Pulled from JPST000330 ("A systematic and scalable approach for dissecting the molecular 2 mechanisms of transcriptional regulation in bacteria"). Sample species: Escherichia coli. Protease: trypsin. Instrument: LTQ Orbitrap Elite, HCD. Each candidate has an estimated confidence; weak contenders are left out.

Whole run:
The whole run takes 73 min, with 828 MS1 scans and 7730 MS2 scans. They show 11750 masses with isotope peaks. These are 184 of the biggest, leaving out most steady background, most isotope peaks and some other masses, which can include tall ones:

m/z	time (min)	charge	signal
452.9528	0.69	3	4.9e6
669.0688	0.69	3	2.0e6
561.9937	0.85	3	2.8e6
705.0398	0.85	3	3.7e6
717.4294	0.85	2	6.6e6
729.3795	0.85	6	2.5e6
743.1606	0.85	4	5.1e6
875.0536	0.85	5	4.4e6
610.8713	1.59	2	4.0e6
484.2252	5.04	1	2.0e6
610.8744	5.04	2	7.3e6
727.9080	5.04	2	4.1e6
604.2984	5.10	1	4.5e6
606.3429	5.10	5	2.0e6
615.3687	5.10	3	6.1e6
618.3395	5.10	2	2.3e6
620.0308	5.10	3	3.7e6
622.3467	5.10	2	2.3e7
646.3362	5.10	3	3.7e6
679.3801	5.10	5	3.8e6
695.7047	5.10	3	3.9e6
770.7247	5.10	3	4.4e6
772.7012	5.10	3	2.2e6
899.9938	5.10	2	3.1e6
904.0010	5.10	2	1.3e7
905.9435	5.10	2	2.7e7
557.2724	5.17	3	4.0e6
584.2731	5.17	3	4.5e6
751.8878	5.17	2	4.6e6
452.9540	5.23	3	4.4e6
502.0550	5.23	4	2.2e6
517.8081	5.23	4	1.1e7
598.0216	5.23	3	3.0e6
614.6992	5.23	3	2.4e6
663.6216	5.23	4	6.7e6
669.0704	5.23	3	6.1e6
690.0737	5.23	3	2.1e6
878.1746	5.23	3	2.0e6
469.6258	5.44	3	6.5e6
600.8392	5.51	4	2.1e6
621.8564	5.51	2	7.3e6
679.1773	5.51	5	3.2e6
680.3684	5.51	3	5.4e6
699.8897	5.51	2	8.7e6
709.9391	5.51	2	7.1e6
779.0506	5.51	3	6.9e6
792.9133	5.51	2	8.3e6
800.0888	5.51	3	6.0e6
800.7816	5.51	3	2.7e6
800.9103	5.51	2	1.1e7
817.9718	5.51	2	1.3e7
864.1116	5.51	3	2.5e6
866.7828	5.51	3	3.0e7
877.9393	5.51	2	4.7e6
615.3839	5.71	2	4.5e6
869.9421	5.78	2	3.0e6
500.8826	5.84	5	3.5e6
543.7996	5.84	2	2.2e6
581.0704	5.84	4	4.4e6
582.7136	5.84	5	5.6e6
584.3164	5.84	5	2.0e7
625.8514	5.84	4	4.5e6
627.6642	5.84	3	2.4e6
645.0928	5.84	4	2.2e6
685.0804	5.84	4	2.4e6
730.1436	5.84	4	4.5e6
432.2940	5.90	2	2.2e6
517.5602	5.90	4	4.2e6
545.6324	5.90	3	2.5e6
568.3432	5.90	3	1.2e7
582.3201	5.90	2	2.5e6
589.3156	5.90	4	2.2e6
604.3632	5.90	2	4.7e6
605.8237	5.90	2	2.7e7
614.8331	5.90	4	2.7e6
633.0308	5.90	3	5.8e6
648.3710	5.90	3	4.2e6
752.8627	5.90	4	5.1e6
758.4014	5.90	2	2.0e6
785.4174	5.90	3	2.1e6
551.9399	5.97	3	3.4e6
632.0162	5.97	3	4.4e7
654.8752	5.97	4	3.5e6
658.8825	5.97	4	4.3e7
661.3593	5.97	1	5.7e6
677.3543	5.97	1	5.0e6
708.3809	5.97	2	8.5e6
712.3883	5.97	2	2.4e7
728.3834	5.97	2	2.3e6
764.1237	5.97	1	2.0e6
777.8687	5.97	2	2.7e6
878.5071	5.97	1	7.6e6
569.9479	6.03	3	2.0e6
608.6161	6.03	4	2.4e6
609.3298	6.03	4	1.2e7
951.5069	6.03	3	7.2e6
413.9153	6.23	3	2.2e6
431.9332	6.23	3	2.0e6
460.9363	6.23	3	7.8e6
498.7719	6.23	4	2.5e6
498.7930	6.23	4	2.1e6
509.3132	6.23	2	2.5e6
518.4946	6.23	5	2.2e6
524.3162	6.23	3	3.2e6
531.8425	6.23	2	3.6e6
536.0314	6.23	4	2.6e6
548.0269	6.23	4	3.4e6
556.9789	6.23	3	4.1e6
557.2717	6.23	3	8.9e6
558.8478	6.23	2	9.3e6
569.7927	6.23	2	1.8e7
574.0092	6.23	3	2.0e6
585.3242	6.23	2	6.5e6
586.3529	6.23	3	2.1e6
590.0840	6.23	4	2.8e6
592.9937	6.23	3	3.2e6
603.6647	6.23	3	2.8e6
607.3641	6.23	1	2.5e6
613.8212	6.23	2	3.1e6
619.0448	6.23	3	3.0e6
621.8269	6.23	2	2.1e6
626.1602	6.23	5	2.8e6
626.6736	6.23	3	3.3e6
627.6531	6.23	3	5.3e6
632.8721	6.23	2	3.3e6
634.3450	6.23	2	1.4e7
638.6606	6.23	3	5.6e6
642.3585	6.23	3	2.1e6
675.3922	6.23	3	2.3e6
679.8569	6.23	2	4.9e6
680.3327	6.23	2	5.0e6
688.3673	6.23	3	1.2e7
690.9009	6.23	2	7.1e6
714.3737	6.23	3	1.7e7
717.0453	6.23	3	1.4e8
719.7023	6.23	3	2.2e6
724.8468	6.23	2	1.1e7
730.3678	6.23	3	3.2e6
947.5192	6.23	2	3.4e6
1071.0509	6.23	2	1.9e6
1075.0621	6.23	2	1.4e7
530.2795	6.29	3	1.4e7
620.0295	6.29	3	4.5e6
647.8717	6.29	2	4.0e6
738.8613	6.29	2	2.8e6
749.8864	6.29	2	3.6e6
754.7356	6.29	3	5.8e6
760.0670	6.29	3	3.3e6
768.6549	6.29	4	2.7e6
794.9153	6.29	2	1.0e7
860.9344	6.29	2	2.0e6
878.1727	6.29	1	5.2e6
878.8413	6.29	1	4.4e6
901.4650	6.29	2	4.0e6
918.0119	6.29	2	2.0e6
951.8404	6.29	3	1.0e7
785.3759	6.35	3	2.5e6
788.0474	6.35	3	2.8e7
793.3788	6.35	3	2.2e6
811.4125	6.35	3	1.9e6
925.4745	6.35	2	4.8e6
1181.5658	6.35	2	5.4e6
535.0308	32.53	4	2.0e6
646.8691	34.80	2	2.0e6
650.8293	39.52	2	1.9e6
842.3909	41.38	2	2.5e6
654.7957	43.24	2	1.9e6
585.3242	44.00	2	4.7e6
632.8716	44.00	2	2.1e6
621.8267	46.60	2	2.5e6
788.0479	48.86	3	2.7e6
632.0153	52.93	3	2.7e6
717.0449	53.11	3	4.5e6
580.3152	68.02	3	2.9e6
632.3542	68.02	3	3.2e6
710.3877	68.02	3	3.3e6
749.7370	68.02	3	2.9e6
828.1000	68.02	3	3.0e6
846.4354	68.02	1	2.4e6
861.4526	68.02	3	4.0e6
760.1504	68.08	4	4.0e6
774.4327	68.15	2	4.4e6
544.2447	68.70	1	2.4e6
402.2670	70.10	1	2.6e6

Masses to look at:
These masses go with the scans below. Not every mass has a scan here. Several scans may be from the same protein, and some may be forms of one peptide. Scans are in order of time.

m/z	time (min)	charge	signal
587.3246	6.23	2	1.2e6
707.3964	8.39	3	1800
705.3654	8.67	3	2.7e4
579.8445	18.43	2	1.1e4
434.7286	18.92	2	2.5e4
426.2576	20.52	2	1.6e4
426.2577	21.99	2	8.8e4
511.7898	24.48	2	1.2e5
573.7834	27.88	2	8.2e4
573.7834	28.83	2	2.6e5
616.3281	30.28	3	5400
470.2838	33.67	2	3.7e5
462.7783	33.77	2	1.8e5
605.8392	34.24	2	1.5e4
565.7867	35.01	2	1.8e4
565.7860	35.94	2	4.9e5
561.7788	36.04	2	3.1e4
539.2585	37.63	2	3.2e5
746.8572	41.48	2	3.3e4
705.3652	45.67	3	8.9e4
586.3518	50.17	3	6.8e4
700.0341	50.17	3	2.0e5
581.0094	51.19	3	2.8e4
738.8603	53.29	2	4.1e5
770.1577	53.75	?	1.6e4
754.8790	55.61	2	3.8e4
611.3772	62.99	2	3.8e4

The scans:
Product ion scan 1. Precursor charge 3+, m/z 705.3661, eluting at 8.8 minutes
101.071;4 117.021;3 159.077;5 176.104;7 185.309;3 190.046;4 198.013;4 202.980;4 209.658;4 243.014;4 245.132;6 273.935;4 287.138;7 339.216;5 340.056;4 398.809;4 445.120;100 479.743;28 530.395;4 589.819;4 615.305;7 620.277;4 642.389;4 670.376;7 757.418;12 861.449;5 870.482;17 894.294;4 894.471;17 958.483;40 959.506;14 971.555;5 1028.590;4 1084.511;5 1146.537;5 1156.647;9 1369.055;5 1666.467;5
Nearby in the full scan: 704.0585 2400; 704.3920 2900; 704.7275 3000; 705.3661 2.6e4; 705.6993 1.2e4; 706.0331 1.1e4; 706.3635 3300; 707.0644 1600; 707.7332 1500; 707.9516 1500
First choice: K(+8.01)FTGEVSLTGQPFVM(+15.99)EPSK(+8.01)
How sure: tentative
From: Elongation factor Ts (tsf, P0A6P3), if the peptide is right
Annotation: 101.071 (Imm-Q), 287.138 (internal-TGQ), 339.216 (y3), 479.743 (y8^2+), 620.277 (internal-PFVM(+15.99)E), 670.376 (b6), 870.482 (b8), 958.483 (y8)

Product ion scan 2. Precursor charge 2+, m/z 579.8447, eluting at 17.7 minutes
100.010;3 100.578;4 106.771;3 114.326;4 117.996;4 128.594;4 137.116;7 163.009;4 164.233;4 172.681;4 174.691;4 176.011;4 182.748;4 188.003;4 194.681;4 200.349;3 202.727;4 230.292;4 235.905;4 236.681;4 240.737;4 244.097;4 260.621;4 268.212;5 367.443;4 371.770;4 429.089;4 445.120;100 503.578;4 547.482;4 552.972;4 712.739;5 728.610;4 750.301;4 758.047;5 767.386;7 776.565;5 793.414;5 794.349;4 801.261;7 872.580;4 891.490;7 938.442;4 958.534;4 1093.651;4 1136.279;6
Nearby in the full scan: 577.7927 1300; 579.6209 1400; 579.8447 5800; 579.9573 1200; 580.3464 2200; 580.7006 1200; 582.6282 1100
First choice: not identified

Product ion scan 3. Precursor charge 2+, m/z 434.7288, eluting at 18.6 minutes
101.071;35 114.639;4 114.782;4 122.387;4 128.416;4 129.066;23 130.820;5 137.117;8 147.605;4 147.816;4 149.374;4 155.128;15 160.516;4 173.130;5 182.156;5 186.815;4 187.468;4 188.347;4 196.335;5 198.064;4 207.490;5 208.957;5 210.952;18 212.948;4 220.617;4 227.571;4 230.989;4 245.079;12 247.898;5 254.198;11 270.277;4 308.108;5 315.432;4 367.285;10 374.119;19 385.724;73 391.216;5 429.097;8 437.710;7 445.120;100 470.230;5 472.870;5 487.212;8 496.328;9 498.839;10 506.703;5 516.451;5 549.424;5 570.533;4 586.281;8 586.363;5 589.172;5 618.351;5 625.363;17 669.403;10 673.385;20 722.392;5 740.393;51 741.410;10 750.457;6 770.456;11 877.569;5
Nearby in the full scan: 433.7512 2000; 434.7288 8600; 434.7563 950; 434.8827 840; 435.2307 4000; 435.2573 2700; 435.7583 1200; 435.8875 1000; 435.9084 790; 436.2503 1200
First choice: GADEELVK(+8.01)
How sure: confident
From: Elongation factor Ts (tsf, P0A6P3)
Annotation: 101.071 (a2), 129.066 (b2), 137.117 (y1-18), 155.128 (y1), 254.198 (y2), 367.285 (y3), 374.119 (internal-DEE), 496.328 (y4), 625.363 (y5), 722.392 (y6-18), 740.393 (y6)

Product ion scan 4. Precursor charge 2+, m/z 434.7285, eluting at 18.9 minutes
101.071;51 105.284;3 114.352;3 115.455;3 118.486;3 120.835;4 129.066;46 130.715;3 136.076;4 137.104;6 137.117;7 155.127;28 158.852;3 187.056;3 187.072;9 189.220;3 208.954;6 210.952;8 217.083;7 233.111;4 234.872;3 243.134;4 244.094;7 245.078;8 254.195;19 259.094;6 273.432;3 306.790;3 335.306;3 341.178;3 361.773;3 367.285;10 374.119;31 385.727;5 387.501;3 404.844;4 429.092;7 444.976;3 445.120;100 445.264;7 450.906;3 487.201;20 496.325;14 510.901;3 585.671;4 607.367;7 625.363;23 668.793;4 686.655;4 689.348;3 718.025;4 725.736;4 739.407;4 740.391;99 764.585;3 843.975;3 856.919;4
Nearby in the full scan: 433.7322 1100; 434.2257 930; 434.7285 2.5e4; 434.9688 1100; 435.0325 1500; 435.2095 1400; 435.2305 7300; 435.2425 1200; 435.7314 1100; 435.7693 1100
Same precursor as scan 3 and at about the same time. Shared peaks include that scan's b2, y1, y2, y3, y4, y5 and y6.
First choice: GADEELVK(+8.01)
How sure: confident
From: Elongation factor Ts (tsf, P0A6P3)
Annotation: 101.071 (a2), 129.066 (b2), 137.117 (y1-18), 155.127 (y1), 187.072 (internal-AD), 217.083 (internal-DE-28), 243.134 (internal-EL), 244.094 (b3), 245.078 (internal-DE), 254.195 (y2), 259.094 (internal-EE), 367.285 (y3), 374.119 (internal-DEE), 487.201 (internal-DEEL), 496.325 (y4), 625.363 (y5), 740.391 (y6)

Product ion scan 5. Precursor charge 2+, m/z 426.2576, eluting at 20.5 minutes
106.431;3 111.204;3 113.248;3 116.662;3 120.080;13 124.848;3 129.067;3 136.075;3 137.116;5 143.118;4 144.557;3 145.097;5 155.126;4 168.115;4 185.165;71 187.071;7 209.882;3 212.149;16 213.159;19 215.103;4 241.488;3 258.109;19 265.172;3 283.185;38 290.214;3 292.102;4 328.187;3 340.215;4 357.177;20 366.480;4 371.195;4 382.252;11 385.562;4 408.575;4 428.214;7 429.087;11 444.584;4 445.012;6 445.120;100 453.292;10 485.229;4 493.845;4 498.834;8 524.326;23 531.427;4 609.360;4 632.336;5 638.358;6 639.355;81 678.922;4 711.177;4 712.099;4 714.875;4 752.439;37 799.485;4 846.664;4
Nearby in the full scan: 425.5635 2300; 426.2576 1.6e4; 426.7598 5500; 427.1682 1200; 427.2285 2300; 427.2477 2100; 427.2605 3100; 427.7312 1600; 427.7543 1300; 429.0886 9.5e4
First choice: VLDAAVAGK(+8.01)
How sure: confident
From: Elongation factor Ts (tsf, P0A6P3)
Annotation: 129.067 (internal-AG), 137.116 (y1-18), 155.126 (y1), 185.165 (a2), 187.071 (internal-DA), 212.149 (y2), 213.159 (b2), 258.109 (internal-DAA), 283.185 (y3), 328.187 (b3), 357.177 (internal-DAAV), 371.195 (internal-LDAA), 382.252 (y4), 453.292 (y5), 524.326 (y6), 639.355 (y7), 752.439 (y8)

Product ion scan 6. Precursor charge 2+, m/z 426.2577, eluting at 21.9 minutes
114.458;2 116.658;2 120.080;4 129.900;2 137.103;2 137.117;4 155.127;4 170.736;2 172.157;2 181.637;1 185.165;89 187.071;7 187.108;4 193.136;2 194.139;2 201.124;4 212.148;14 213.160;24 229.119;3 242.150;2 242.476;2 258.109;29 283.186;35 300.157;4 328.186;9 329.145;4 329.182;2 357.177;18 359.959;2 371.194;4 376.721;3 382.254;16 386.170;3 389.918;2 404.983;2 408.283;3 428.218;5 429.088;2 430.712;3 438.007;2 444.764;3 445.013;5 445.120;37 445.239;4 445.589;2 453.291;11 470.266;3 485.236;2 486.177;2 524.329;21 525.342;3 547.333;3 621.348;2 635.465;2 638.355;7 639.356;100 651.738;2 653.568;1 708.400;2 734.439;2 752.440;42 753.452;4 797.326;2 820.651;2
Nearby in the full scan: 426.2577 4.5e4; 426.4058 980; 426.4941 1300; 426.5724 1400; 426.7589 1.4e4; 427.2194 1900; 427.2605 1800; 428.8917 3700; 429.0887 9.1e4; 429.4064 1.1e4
Same precursor as scan 5. The peaks in common include that scan's y1, y2, y3, y4, y5, y6, y7 and y8.
First choice: VLDAAVAGK(+8.01)
How sure: confident
From: Elongation factor Ts (tsf, P0A6P3)
Annotation: 137.117 (y1-18), 155.127 (y1), 185.165 (a2), 187.071 (internal-DA), 194.139 (y2-18), 201.124 (internal-LD-28), 212.148 (y2), 213.160 (b2), 229.119 (internal-LD), 242.150 (internal-AAV), 258.109 (internal-DAA), 283.186 (y3), 300.157 (internal-LDA), 328.186 (b3), 357.177 (internal-DAAV), 371.194 (internal-LDAA), 376.721 (y8^2+), 382.254 (y4), 453.291 (y5), 470.266 (b5), 524.329 (y6), 621.348 (y7-18), 639.356 (y7), 752.440 (y8)

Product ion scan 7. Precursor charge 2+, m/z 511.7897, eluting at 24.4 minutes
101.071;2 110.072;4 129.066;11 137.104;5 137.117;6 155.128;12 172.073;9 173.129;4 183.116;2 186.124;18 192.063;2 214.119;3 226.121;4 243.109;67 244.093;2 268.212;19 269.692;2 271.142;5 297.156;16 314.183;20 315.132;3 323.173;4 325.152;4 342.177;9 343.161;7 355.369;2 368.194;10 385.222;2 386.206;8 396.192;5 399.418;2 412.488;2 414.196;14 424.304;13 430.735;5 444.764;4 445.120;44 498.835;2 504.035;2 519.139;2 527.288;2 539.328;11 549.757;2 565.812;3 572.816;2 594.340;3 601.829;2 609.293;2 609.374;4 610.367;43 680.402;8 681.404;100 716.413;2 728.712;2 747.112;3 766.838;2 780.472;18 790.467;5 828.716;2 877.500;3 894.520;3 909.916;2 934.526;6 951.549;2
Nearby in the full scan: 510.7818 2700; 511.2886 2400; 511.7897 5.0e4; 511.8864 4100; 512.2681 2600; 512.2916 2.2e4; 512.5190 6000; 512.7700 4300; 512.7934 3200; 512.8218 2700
First choice: AGNVAADGVIK(+8.01)
How sure: confident
From: Elongation factor Ts (tsf, P0A6P3)
Annotation: 101.071 (a2), 129.066 (b2), 137.117 (y1-18), 155.128 (y1), 172.073 (internal-GN), 186.124 (internal-NV-28), 214.119 (internal-NV), 243.109 (b3), 244.093 (internal-ADG), 268.212 (y2), 271.142 (internal-GNV), 314.183 (a4), 315.132 (internal-AADG), 325.152 (b4-17), 342.177 (b4), 343.161 (internal-ADGV), 396.192 (b5-17), 424.304 (y4), 539.328 (y5), 610.367 (y6), 681.404 (y7), 780.472 (y8), 877.500 (y9-17), 894.520 (y9), 951.549 (y10)

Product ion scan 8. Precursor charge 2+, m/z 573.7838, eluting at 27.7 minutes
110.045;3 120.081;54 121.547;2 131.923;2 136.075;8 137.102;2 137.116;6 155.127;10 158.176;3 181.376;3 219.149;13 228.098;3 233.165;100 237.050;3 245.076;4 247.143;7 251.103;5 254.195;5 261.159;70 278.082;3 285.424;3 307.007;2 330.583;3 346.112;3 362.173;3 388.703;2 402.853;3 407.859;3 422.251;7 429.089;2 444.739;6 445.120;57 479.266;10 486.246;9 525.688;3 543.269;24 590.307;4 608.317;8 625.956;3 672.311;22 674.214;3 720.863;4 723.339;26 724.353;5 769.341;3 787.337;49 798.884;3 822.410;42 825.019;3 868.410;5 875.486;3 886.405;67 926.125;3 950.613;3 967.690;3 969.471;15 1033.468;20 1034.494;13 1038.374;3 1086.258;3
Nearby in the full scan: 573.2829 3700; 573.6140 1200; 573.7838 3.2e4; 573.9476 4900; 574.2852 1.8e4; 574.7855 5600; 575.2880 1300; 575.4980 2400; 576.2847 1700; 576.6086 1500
First choice: IFVDEGPSM(+15.99)K(+8.01)
How sure: confident
From: Large ribosomal subunit protein uL22 (rplV, P61177)
Annotation: 120.081 (Imm-F), 137.116 (y1-18), 155.127 (y1), 219.149 (internal-FV-28), 233.165 (a2), 245.076 (internal-DE), 247.143 (internal-FV), 261.159 (b2), 362.173 (internal-FVD), 422.251 (y4-64), 479.266 (y5-64), 486.246 (y4), 543.269 (y5), 672.311 (y6), 723.339 (y7-64), 787.337 (y7), 822.410 (y8-64), 886.405 (y8), 969.471 (y9-64), 1033.468 (y9)

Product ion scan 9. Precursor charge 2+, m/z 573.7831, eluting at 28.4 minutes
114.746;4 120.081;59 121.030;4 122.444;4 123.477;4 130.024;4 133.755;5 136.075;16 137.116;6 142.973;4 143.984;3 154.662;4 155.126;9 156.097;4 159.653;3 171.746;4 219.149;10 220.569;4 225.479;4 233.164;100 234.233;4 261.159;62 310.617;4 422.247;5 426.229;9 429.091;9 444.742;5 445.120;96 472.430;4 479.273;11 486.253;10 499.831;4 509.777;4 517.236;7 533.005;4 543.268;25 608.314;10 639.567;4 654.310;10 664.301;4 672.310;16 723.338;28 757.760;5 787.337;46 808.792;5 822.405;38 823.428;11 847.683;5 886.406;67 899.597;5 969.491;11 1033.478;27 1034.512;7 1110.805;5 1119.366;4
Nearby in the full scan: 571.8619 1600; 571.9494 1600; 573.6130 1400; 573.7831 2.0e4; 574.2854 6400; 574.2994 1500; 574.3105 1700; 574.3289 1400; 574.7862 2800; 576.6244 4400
Same precursor as scan 8. Recurring here: scan 8's b2, y1, y5, y6, y7, y8 and y9.
First choice: IFVDEGPSM(+15.99)K(+8.01)
How sure: confident
From: Large ribosomal subunit protein uL22 (rplV, P61177)
Annotation: 120.081 (Imm-F), 137.116 (y1-18), 155.126 (y1), 233.164 (a2), 261.159 (b2), 422.247 (y4-64), 479.273 (y5-64), 517.236 (y9^2+), 543.268 (y5), 608.314 (y6-64), 672.310 (y6), 723.338 (y7-64), 787.337 (y7), 822.405 (y8-64), 886.406 (y8), 1033.478 (y9)

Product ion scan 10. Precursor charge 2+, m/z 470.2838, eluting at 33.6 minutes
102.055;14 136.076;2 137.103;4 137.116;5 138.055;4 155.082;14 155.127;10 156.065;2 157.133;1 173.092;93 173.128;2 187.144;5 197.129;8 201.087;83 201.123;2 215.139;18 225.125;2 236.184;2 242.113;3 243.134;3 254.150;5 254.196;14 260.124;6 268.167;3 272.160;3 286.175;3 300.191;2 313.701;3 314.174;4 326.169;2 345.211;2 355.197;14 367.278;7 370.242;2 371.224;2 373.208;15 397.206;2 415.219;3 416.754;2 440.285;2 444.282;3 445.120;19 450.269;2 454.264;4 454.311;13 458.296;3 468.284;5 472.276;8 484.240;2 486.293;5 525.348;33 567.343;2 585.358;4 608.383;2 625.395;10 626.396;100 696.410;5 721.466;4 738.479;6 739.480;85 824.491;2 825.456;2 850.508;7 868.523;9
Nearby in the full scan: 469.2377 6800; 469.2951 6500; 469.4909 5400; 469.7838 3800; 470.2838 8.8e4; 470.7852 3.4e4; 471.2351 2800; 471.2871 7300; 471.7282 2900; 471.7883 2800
First choice: AEITASLVK(+8.01)
How sure: confident
From: Elongation factor Ts (tsf, P0A6P3)
Annotation: 102.055 (Imm-E), 137.116 (y1-18), 155.127 (y1), 173.092 (a2), 173.128 (internal-SL-28), 187.144 (internal-IT-28), 197.129 (internal-IT-18), 201.087 (b2), 201.123 (internal-SL), 215.139 (internal-IT), 225.125 (internal-EI-18), 236.184 (y2-18), 242.113 (internal-TAS-18), 243.134 (internal-EI), 254.150 (internal-ASL-18), 254.196 (y2), 260.124 (internal-TAS), 272.160 (internal-ASL), 286.175 (a3), 300.191 (internal-SLV), 313.701 (y6^2+), 314.174 (b3), 367.278 (y3), 370.242 (y7^2+), 373.208 (internal-ITAS), 397.206 (b4-18), 415.219 (b4), 454.311 (y4), 525.348 (y5), 608.383 (y6-18), 626.396 (y6), 721.466 (y7-18), 739.480 (y7), 850.508 (y8-18), 868.523 (y8)

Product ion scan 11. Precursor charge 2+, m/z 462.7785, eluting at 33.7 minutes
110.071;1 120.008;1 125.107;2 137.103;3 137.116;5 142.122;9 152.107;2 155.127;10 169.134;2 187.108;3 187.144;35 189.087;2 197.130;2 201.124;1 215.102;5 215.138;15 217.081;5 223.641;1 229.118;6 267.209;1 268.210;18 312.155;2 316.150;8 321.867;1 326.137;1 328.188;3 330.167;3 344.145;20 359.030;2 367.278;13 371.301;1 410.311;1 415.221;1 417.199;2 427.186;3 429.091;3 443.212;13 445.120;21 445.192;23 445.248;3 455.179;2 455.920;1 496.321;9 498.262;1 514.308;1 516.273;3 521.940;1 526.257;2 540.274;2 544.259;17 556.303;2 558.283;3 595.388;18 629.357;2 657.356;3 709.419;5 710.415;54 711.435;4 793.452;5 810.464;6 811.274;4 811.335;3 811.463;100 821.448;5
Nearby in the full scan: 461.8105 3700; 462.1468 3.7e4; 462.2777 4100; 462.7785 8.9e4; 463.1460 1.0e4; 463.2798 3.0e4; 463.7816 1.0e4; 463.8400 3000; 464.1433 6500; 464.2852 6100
First choice: ITDVEVLK(+8.01)
How sure: confident
From: Elongation factor Ts (tsf, P0A6P3)
Annotation: 137.116 (y1-18), 155.127 (y1), 187.108 (internal-DV-28), 187.144 (a2), 189.087 (internal-TD-28), 197.130 (b2-18), 201.124 (internal-VE-28), 215.102 (internal-DV), 215.138 (b2), 217.081 (internal-TD), 229.118 (internal-VE), 268.210 (y2), 312.155 (b3-18), 316.150 (internal-TDV), 328.188 (internal-VEV), 330.167 (b3), 344.145 (internal-DVE), 367.278 (y3), 443.212 (internal-DVEV), 445.192 (internal-TDVE), 496.321 (y4), 595.388 (y5), 710.415 (y6), 793.452 (y7-18), 811.463 (y7)

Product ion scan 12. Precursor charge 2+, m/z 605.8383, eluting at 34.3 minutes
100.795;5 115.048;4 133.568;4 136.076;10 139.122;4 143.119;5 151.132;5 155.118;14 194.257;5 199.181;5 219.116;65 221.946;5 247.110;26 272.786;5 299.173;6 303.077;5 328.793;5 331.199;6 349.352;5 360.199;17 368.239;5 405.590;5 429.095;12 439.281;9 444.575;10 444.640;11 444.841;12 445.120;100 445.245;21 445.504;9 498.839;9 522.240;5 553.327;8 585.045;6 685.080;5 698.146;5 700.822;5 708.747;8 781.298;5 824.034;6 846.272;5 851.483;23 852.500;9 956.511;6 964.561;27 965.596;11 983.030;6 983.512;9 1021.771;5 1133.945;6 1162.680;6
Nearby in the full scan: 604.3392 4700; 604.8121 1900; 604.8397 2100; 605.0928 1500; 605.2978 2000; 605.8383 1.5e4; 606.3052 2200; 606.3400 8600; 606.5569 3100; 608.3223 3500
First choice: M(+15.99)VINALNANVK(+8.01)
How sure: confident
From: Malate synthase A (aceB, P08997)
Annotation: 219.116 (a2), 247.110 (b2), 299.173 (internal-INA), 360.199 (b3), 368.239 (y3), 439.281 (y4), 553.327 (y5), 851.483 (y8), 964.561 (y9)

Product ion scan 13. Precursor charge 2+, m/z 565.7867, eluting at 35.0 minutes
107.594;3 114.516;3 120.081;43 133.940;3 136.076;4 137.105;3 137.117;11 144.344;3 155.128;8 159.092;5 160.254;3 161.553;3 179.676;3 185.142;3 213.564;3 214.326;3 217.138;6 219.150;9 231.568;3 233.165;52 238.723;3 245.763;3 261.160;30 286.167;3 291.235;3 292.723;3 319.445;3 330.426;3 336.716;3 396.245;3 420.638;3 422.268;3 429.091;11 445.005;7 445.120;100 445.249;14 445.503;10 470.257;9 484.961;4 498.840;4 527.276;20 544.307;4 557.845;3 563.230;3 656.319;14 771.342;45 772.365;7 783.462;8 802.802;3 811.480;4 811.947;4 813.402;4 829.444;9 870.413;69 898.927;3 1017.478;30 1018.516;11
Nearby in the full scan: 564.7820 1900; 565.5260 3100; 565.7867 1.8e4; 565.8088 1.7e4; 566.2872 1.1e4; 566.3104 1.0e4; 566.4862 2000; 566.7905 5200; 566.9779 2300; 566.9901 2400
Against scan 9, this peptide measures about 15.99 Da lighter. The peaks in common include that scan's b2 and y1. Moved by the same mass: that scan's y5 to 527.276, y6 to 656.319, y7 to 771.342, y8 to 870.413, y9 to 1017.478.
First choice: IFVDEGPSMK(+8.01)
How sure: confident
From: Large ribosomal subunit protein uL22 (rplV, P61177)
Annotation: 120.081 (Imm-F), 137.117 (y1-18), 155.128 (y1), 233.165 (a2), 261.160 (b2), 286.167 (y2), 470.257 (y4), 527.276 (y5), 656.319 (y6), 771.342 (y7), 870.413 (y8), 1017.478 (y9)

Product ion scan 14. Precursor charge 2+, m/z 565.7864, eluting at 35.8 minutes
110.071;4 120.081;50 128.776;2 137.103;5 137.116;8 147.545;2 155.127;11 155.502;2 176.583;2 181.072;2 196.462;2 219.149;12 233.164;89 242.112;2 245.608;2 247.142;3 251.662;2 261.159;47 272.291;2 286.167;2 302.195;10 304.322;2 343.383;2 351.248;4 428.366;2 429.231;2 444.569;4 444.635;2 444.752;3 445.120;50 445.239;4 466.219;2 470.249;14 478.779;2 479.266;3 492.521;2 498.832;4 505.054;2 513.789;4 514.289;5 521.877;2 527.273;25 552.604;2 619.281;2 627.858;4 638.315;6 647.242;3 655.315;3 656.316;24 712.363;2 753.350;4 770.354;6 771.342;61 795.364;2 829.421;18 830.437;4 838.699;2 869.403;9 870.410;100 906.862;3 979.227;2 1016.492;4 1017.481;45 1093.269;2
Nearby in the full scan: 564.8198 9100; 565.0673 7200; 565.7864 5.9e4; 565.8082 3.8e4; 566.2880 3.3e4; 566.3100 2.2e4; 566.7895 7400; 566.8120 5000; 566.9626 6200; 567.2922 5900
Same precursor as scan 13. The peaks in common include scan 13's y1, y2, y4, y5, y6, y7, y8 and y9.
First choice: IFVDEGPSMK(+8.01)
How sure: confident
From: Large ribosomal subunit protein uL22 (rplV, P61177)
Annotation: 120.081 (Imm-F), 137.116 (y1-18), 155.127 (y1), 219.149 (internal-FV-28), 233.164 (a2), 242.112 (internal-GPS), 247.142 (internal-FV), 261.159 (b2), 286.167 (y2), 470.249 (y4), 527.273 (y5), 656.316 (y6), 771.342 (y7), 870.410 (y8), 1017.481 (y9)

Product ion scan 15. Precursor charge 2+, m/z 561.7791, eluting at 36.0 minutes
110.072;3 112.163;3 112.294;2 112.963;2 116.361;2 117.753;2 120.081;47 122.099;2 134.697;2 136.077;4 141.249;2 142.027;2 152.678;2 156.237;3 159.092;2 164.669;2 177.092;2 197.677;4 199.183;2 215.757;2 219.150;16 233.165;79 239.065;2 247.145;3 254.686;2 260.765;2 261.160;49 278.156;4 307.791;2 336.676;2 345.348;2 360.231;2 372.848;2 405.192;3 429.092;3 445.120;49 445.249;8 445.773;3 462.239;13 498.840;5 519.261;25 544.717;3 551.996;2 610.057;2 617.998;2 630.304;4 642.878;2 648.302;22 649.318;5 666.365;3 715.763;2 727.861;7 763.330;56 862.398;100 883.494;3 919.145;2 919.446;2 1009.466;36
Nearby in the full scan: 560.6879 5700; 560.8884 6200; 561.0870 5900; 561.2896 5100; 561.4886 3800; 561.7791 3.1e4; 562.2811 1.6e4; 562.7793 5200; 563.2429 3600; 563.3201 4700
Against scan 14, this peptide measures about 8.01 Da lighter. The peaks in common include scan 14's b2. Shifted by that mass: that scan's y2 to 278.156, y4 to 462.239, y5 to 519.261, y6 to 648.302, y7 to 763.330.
First choice: IFVDEGPSMK
How sure: confident
From: Large ribosomal subunit protein uL22 (rplV, P61177)
Annotation: 120.081 (Imm-F), 219.150 (internal-FV-28), 233.165 (a2), 247.145 (internal-FV), 261.160 (b2), 278.156 (y2), 360.231 (b3), 462.239 (y4), 519.261 (y5), 648.302 (y6), 763.330 (y7), 862.398 (y8), 1009.466 (y9)

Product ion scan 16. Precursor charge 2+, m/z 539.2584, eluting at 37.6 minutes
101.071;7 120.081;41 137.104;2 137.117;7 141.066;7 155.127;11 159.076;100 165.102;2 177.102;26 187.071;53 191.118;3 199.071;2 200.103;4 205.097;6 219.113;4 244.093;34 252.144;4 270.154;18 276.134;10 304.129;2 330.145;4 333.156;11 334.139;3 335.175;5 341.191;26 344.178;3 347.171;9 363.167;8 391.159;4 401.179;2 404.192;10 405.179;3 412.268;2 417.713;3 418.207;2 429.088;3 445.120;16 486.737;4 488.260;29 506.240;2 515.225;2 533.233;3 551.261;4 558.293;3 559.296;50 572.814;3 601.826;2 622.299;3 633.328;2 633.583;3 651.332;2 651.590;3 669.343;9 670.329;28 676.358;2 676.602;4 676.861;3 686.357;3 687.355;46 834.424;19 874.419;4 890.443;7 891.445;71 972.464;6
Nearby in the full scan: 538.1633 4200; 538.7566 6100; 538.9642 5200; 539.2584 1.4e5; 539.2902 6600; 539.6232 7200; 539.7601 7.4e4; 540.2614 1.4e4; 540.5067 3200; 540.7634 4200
First choice: DAGFQAFADK(+8.01)
How sure: confident
From: Elongation factor Ts (tsf, P0A6P3)
Annotation: 101.071 (Imm-Q), 120.081 (Imm-F), 137.117 (y1-18), 155.127 (y1), 159.076 (a2), 177.102 (internal-GF-28), 187.071 (b2), 191.118 (internal-AF-28), 200.103 (internal-QA), 205.097 (internal-GF), 219.113 (internal-AF), 244.093 (b3), 252.144 (y2-18), 270.154 (y2), 276.134 (internal-FQ), 333.156 (internal-GFQ), 334.139 (internal-FAD), 335.175 (y6-18^2+), 341.191 (y3), 344.178 (y6^2+), 347.171 (internal-FQA), 363.167 (a4), 391.159 (b4), 404.192 (internal-AGFQ), 405.179 (internal-AFAD), 417.713 (y7^2+), 418.207 (internal-QAFA), 488.260 (y4), 559.296 (y5), 669.343 (y6-18), 670.329 (y6-17), 687.355 (y6), 834.424 (y7), 874.419 (y8-17), 891.445 (y8)

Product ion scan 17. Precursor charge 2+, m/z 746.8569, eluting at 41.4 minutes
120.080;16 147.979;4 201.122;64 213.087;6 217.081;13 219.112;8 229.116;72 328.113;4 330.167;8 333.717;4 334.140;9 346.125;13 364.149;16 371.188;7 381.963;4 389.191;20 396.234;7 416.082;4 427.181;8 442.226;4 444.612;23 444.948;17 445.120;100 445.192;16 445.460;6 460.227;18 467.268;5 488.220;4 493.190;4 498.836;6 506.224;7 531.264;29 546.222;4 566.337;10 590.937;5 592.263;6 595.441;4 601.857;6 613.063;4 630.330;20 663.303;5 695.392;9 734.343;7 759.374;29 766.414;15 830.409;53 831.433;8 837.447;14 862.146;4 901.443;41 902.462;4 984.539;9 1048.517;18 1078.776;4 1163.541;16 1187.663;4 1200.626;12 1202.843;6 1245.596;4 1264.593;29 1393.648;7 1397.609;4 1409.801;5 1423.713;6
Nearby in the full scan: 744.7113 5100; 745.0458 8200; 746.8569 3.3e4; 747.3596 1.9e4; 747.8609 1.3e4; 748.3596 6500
First choice: VETDFAAEVAAM(+15.99)SK(+8.01)
How sure: confident
From: Elongation factor Ts (tsf, P0A6P3)
Annotation: 120.080 (Imm-F), 201.122 (a2), 217.081 (internal-TD), 219.112 (internal-FA), 229.116 (b2), 328.113 (internal-ETD-18), 330.167 (b3), 334.140 (internal-DFA), 346.125 (internal-ETD), 364.149 (internal-TDF), 371.188 (y3-18), 389.191 (y3), 427.181 (b4-18), 442.226 (y4-18), 445.192 (b4), 460.227 (y4), 467.268 (y5-64), 493.190 (internal-ETDF), 531.264 (y5), 566.337 (y6-64), 592.263 (b5), 630.330 (y6), 663.303 (b6), 734.343 (b7), 759.374 (y7), 766.414 (y8-64), 830.409 (y8), 837.447 (y9-64), 901.443 (y9), 1048.517 (y10), 1163.541 (y11), 1264.593 (y12), 1393.648 (y13)

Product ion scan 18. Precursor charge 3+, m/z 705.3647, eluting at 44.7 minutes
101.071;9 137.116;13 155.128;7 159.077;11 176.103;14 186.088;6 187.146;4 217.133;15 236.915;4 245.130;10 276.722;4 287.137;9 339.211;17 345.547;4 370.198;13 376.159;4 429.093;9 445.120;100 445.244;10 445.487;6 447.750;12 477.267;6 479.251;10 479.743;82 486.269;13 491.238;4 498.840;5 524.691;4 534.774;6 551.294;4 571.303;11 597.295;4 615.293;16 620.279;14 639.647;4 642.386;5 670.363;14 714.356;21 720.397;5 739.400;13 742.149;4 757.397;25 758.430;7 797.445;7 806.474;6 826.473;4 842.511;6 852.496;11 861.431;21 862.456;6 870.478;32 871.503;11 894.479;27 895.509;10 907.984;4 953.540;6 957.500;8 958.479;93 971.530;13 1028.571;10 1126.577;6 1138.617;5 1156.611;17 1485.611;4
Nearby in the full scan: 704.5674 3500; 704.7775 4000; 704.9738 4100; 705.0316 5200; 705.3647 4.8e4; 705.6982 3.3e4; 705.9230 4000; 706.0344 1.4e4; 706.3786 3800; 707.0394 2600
First choice: K(+8.01)FTGEVSLTGQPFVM(+15.99)EPSK(+8.01)
How sure: confident
From: Elongation factor Ts (tsf, P0A6P3)
Annotation: 101.071 (Imm-Q), 137.116 (y1-18), 155.128 (y1), 159.077 (internal-TG), 186.088 (internal-GQ), 217.133 (internal-PF-28), 245.130 (internal-PF), 287.137 (internal-TGQ), 339.211 (y3), 370.198 (b7-18^2+), 477.267 (b9-18^2+), 479.743 (y8^2+), 486.269 (b9^2+), 534.774 (y9-18^2+), 551.294 (y5-64), 571.303 (b5), 615.293 (y5), 620.279 (internal-PFVM(+15.99)E), 670.363 (b6), 714.356 (y6), 739.400 (b7-18), 757.397 (b7), 861.431 (y7), 870.478 (b8), 894.479 (y8-64), 958.479 (y8), 971.530 (b9), 1138.617 (b11-18), 1156.611 (b11)

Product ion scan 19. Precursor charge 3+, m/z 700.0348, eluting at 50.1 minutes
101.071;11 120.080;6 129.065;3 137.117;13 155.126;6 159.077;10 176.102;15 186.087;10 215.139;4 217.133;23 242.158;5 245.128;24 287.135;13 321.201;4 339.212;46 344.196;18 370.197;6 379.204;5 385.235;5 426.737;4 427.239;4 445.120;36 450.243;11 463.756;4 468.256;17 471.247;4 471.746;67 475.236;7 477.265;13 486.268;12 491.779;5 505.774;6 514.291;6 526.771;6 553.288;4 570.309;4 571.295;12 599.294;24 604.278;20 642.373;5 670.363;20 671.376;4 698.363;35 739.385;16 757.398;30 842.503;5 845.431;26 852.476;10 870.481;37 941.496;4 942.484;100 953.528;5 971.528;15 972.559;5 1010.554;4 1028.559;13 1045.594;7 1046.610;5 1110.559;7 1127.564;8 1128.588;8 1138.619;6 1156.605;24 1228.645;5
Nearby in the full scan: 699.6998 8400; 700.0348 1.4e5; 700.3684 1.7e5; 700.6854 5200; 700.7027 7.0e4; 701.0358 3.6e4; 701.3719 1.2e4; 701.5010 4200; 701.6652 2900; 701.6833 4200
Against scan 18, this peptide measures about 15.99 Da lighter. Shared peaks include that scan's b6, b7, b8, b9, b9^2+, b11, y1 and y3. Shifted by that mass, divided by the ion's charge: scan 18's y5 to 599.294, y6 to 698.363, y7 to 845.431, y8 to 942.484, y8^2+ to 471.746.
First choice: K(+8.01)FTGEVSLTGQPFVMEPSK(+8.01)
How sure: confident
From: Elongation factor Ts (tsf, P0A6P3)
Annotation: 101.071 (Imm-Q), 120.080 (Imm-F), 137.117 (y1-18), 155.126 (y1), 159.077 (internal-TG), 186.087 (internal-GQ), 215.139 (internal-LT), 217.133 (internal-PF-28), 242.158 (y2), 245.128 (internal-PF), 287.135 (internal-TGQ), 321.201 (y3-18), 339.212 (y3), 344.196 (internal-PFV), 370.197 (b7-18^2+), 379.204 (b7^2+), 385.235 (b3), 426.737 (b8-18^2+), 450.243 (y4-18), 468.256 (y4), 471.746 (y8^2+), 475.236 (internal-PFVM), 477.265 (b9-18^2+), 486.268 (b9^2+), 505.774 (b10-18^2+), 526.771 (y9-18^2+), 553.288 (b5-18), 571.295 (b5), 599.294 (y5), 604.278 (internal-PFVME), 642.373 (a6), 670.363 (b6), 698.363 (y6), 739.385 (b7-18), 757.398 (b7), 845.431 (y7), 852.476 (b8-18), 870.481 (b8), 942.484 (y8), 971.528 (b9), 1028.559 (b10), 1127.564 (y10), 1156.605 (b11)

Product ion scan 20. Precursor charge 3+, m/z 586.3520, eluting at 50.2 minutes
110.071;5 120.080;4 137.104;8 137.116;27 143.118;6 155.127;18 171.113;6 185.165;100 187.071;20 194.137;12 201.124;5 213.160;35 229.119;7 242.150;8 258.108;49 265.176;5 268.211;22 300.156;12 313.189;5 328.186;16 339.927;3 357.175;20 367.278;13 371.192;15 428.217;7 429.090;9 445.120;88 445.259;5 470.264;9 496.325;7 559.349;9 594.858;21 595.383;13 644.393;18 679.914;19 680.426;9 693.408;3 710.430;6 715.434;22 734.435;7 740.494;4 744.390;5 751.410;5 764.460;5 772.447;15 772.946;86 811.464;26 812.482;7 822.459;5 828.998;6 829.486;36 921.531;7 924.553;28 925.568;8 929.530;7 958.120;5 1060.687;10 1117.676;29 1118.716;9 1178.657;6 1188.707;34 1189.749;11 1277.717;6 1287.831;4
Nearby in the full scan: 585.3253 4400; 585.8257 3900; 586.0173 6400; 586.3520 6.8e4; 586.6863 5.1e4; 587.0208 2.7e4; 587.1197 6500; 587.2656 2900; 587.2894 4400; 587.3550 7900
Relative to scan 11, the neutral mass is about 832.49 Da heavier. Recurring here: scan 11's y1, y2, y3, y4, y5, y6 and y7.
First choice: VLDAAVAGK(+8.01)ITDVEVLK(+8.01)
How sure: confident
From: Elongation factor Ts (tsf, P0A6P3)
Annotation: 137.116 (y1-18), 143.118 (internal-AV-28), 155.127 (y1), 171.113 (internal-AV), 185.165 (a2), 187.071 (internal-DA), 194.137 (internal-GK(+8.01)), 201.124 (internal-LD-28), 213.160 (b2), 229.119 (internal-LD), 242.150 (internal-AAV), 258.108 (internal-DAA), 265.176 (internal-AGK(+8.01)), 268.211 (y2), 300.156 (internal-LDA), 313.189 (internal-AAVA), 328.186 (b3), 357.175 (internal-DAAV), 367.278 (y3), 371.192 (internal-LDAA), 470.264 (b5), 496.325 (y4), 559.349 (y10^2+), 594.858 (y11^2+), 595.383 (y5), 644.393 (y12^2+), 679.914 (y13^2+), 710.430 (y6), 715.434 (y14^2+), 772.946 (y15^2+), 811.464 (y7), 829.486 (y16^2+), 924.553 (y8), 1117.676 (y10), 1188.707 (y11)

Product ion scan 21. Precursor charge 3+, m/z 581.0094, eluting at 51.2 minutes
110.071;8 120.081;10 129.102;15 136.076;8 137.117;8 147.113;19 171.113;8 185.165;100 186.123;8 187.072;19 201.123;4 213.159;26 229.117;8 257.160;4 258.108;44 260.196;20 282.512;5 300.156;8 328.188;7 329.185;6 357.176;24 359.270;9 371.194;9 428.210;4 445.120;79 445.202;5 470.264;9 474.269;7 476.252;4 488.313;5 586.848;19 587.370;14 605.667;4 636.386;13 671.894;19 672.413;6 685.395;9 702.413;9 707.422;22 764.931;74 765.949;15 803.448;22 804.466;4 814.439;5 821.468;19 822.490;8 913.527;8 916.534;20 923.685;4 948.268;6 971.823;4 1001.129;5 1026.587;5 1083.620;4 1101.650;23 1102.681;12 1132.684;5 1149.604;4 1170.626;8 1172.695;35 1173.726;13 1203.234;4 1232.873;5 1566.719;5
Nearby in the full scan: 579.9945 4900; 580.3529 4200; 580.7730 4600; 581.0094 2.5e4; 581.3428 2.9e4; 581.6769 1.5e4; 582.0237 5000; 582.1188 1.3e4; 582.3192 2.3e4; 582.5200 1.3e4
Against scan 20, this peptide measures about 16.03 Da lighter. Shared peaks include that scan's b2, b3 and b5. Moved by the same mass, divided by the ion's charge: scan 20's y10 to 1101.650, y11 to 1172.695, y11^2+ to 586.848, y12^2+ to 636.386, y13^2+ to 671.894.
First choice: VLDAAVAGKITDVEVLK
How sure: confident
From: Elongation factor Ts (tsf, P0A6P3)
Annotation: 129.102 (y1-18), 147.113 (y1), 171.113 (internal-AV), 185.165 (a2), 186.123 (internal-GK), 187.072 (internal-DA), 201.123 (internal-LD-28), 213.159 (b2), 229.117 (internal-LD), 257.160 (internal-AGK), 258.108 (internal-DAA), 260.196 (y2), 300.156 (internal-LDA), 328.188 (b3), 357.176 (internal-DAAV), 359.270 (y3), 371.194 (internal-LDAA), 470.264 (b5), 488.313 (y4), 586.848 (y11^2+), 587.370 (y5), 636.386 (y12^2+), 671.894 (y13^2+), 702.413 (y6), 707.422 (y14^2+), 764.931 (y15^2+), 803.448 (y7), 821.468 (y16^2+), 916.534 (y8), 1083.620 (y10-18), 1101.650 (y10), 1172.695 (y11)

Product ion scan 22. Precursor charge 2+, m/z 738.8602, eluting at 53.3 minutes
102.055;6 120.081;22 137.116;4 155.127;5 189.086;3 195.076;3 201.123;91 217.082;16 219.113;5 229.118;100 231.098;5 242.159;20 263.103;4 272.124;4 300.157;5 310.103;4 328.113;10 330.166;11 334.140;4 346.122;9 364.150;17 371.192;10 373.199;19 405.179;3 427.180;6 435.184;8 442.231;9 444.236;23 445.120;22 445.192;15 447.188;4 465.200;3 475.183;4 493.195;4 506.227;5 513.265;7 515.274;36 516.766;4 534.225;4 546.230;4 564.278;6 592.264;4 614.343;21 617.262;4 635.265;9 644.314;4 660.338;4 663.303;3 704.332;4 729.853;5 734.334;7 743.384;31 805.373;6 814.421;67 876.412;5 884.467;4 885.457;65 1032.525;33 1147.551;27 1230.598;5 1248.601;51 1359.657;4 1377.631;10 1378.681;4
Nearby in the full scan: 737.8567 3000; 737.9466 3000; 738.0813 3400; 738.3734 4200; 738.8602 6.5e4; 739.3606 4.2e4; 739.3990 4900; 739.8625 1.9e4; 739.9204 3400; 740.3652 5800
Compared with scan 17, the neutral mass is about 15.99 Da lighter. Recurring here: scan 17's b2, b3, b4, b5, b6 and b7. Shifted by that mass: that scan's y3 to 373.199, y4 to 444.236, y5 to 515.274, y6 to 614.343, y7 to 743.384.
First choice: VETDFAAEVAAMSK(+8.01)
How sure: confident
From: Elongation factor Ts (tsf, P0A6P3)
Annotation: 102.055 (Imm-E), 120.081 (Imm-F), 137.116 (y1-18), 155.127 (y1), 189.086 (internal-TD-28), 201.123 (a2), 217.082 (internal-TD), 219.113 (internal-FA), 229.118 (b2), 231.098 (internal-ET), 242.159 (y2), 263.103 (internal-DF), 272.124 (internal-AAE), 300.157 (internal-AEV), 328.113 (internal-ETD-18), 330.166 (b3), 334.140 (internal-DFA), 346.122 (internal-ETD), 364.150 (internal-TDF), 371.192 (internal-AAEV), 373.199 (y3), 405.179 (internal-DFAA), 427.180 (b4-18), 435.184 (internal-TDFA), 444.236 (y4), 445.192 (b4), 493.195 (internal-ETDF), 515.274 (y5), 516.766 (y10^2+), 592.264 (b5), 614.343 (y6), 663.303 (b6), 729.853 (p-18^2+), 734.334 (b7), 743.384 (y7), 814.421 (y8), 885.457 (y9), 1032.525 (y10), 1147.551 (y11), 1230.598 (y12-18), 1248.601 (y12), 1377.631 (y13)

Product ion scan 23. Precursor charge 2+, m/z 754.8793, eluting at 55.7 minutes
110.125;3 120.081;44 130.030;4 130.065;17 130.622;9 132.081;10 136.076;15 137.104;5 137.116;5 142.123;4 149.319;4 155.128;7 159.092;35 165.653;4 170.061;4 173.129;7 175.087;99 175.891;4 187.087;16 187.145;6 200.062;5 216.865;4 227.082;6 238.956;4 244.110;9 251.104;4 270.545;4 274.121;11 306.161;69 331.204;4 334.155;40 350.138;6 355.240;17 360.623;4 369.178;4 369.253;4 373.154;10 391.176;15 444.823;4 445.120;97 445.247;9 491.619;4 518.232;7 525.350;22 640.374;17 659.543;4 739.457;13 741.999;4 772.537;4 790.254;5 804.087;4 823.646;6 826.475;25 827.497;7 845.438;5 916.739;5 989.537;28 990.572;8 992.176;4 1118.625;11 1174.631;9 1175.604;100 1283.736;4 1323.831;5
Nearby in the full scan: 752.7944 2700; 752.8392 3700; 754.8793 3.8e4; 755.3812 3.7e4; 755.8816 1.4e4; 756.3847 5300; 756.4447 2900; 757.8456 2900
First choice: FWGEYSVDGLTVK(+8.01)
How sure: confident
From: Ribosomal RNA small subunit methyltransferase C (rsmC, P39406)
Annotation: 120.081 (Imm-F), 136.076 (Imm-Y), 137.116 (y1-18), 155.128 (y1), 159.092 (Imm-W), 244.110 (internal-WG), 251.104 (internal-YS), 306.161 (a2), 334.155 (b2), 355.240 (y3), 391.176 (b3), 525.350 (y5), 640.374 (y6), 826.475 (y8), 989.537 (y9), 1175.604 (y11)

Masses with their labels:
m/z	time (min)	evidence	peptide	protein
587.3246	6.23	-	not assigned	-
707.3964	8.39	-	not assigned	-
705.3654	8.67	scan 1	K(+8.01)FTGEVSLTGQPFVM(+15.99)EPSK(+8.01) (uncertain)	tsf, if the peptide is right
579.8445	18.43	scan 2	not assigned	-
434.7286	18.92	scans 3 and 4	GADEELVK(+8.01)	tsf
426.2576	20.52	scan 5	VLDAAVAGK(+8.01)	tsf
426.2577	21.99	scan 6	VLDAAVAGK(+8.01)	tsf
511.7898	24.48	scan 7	AGNVAADGVIK(+8.01)	tsf
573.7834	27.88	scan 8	IFVDEGPSM(+15.99)K(+8.01)	rplV
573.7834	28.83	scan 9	IFVDEGPSM(+15.99)K(+8.01)	rplV
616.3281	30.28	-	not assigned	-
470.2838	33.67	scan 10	AEITASLVK(+8.01)	tsf
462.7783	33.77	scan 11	ITDVEVLK(+8.01)	tsf
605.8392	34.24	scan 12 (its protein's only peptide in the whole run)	M(+15.99)VINALNANVK(+8.01)	aceB (rests on one peptide)
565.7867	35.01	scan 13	IFVDEGPSMK(+8.01)	rplV
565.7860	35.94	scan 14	IFVDEGPSMK(+8.01)	rplV
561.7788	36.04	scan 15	IFVDEGPSMK	rplV
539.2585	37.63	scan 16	DAGFQAFADK(+8.01)	tsf
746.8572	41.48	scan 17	VETDFAAEVAAM(+15.99)SK(+8.01)	tsf
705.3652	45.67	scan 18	K(+8.01)FTGEVSLTGQPFVM(+15.99)EPSK(+8.01)	tsf
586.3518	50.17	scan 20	VLDAAVAGK(+8.01)ITDVEVLK(+8.01)	tsf
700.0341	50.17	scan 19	K(+8.01)FTGEVSLTGQPFVMEPSK(+8.01)	tsf
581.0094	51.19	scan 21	VLDAAVAGKITDVEVLK	tsf
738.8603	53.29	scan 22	VETDFAAEVAAMSK(+8.01)	tsf
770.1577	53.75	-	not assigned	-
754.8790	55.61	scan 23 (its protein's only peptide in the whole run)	FWGEYSVDGLTVK(+8.01)	rsmC (rests on one peptide)
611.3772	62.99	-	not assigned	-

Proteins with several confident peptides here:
- Scans 3, 4, 5, 6, 7, 10, 11, 16, 17, 18, 19, 20, 21 and 22: 9 peptides of Elongation factor Ts (tsf, P0A6P3). These scans cover residues 2-10, 53-63, 86-112, 160-167, 222-240 and 268-281 of its 283 residues. Scan 1 may belong here too.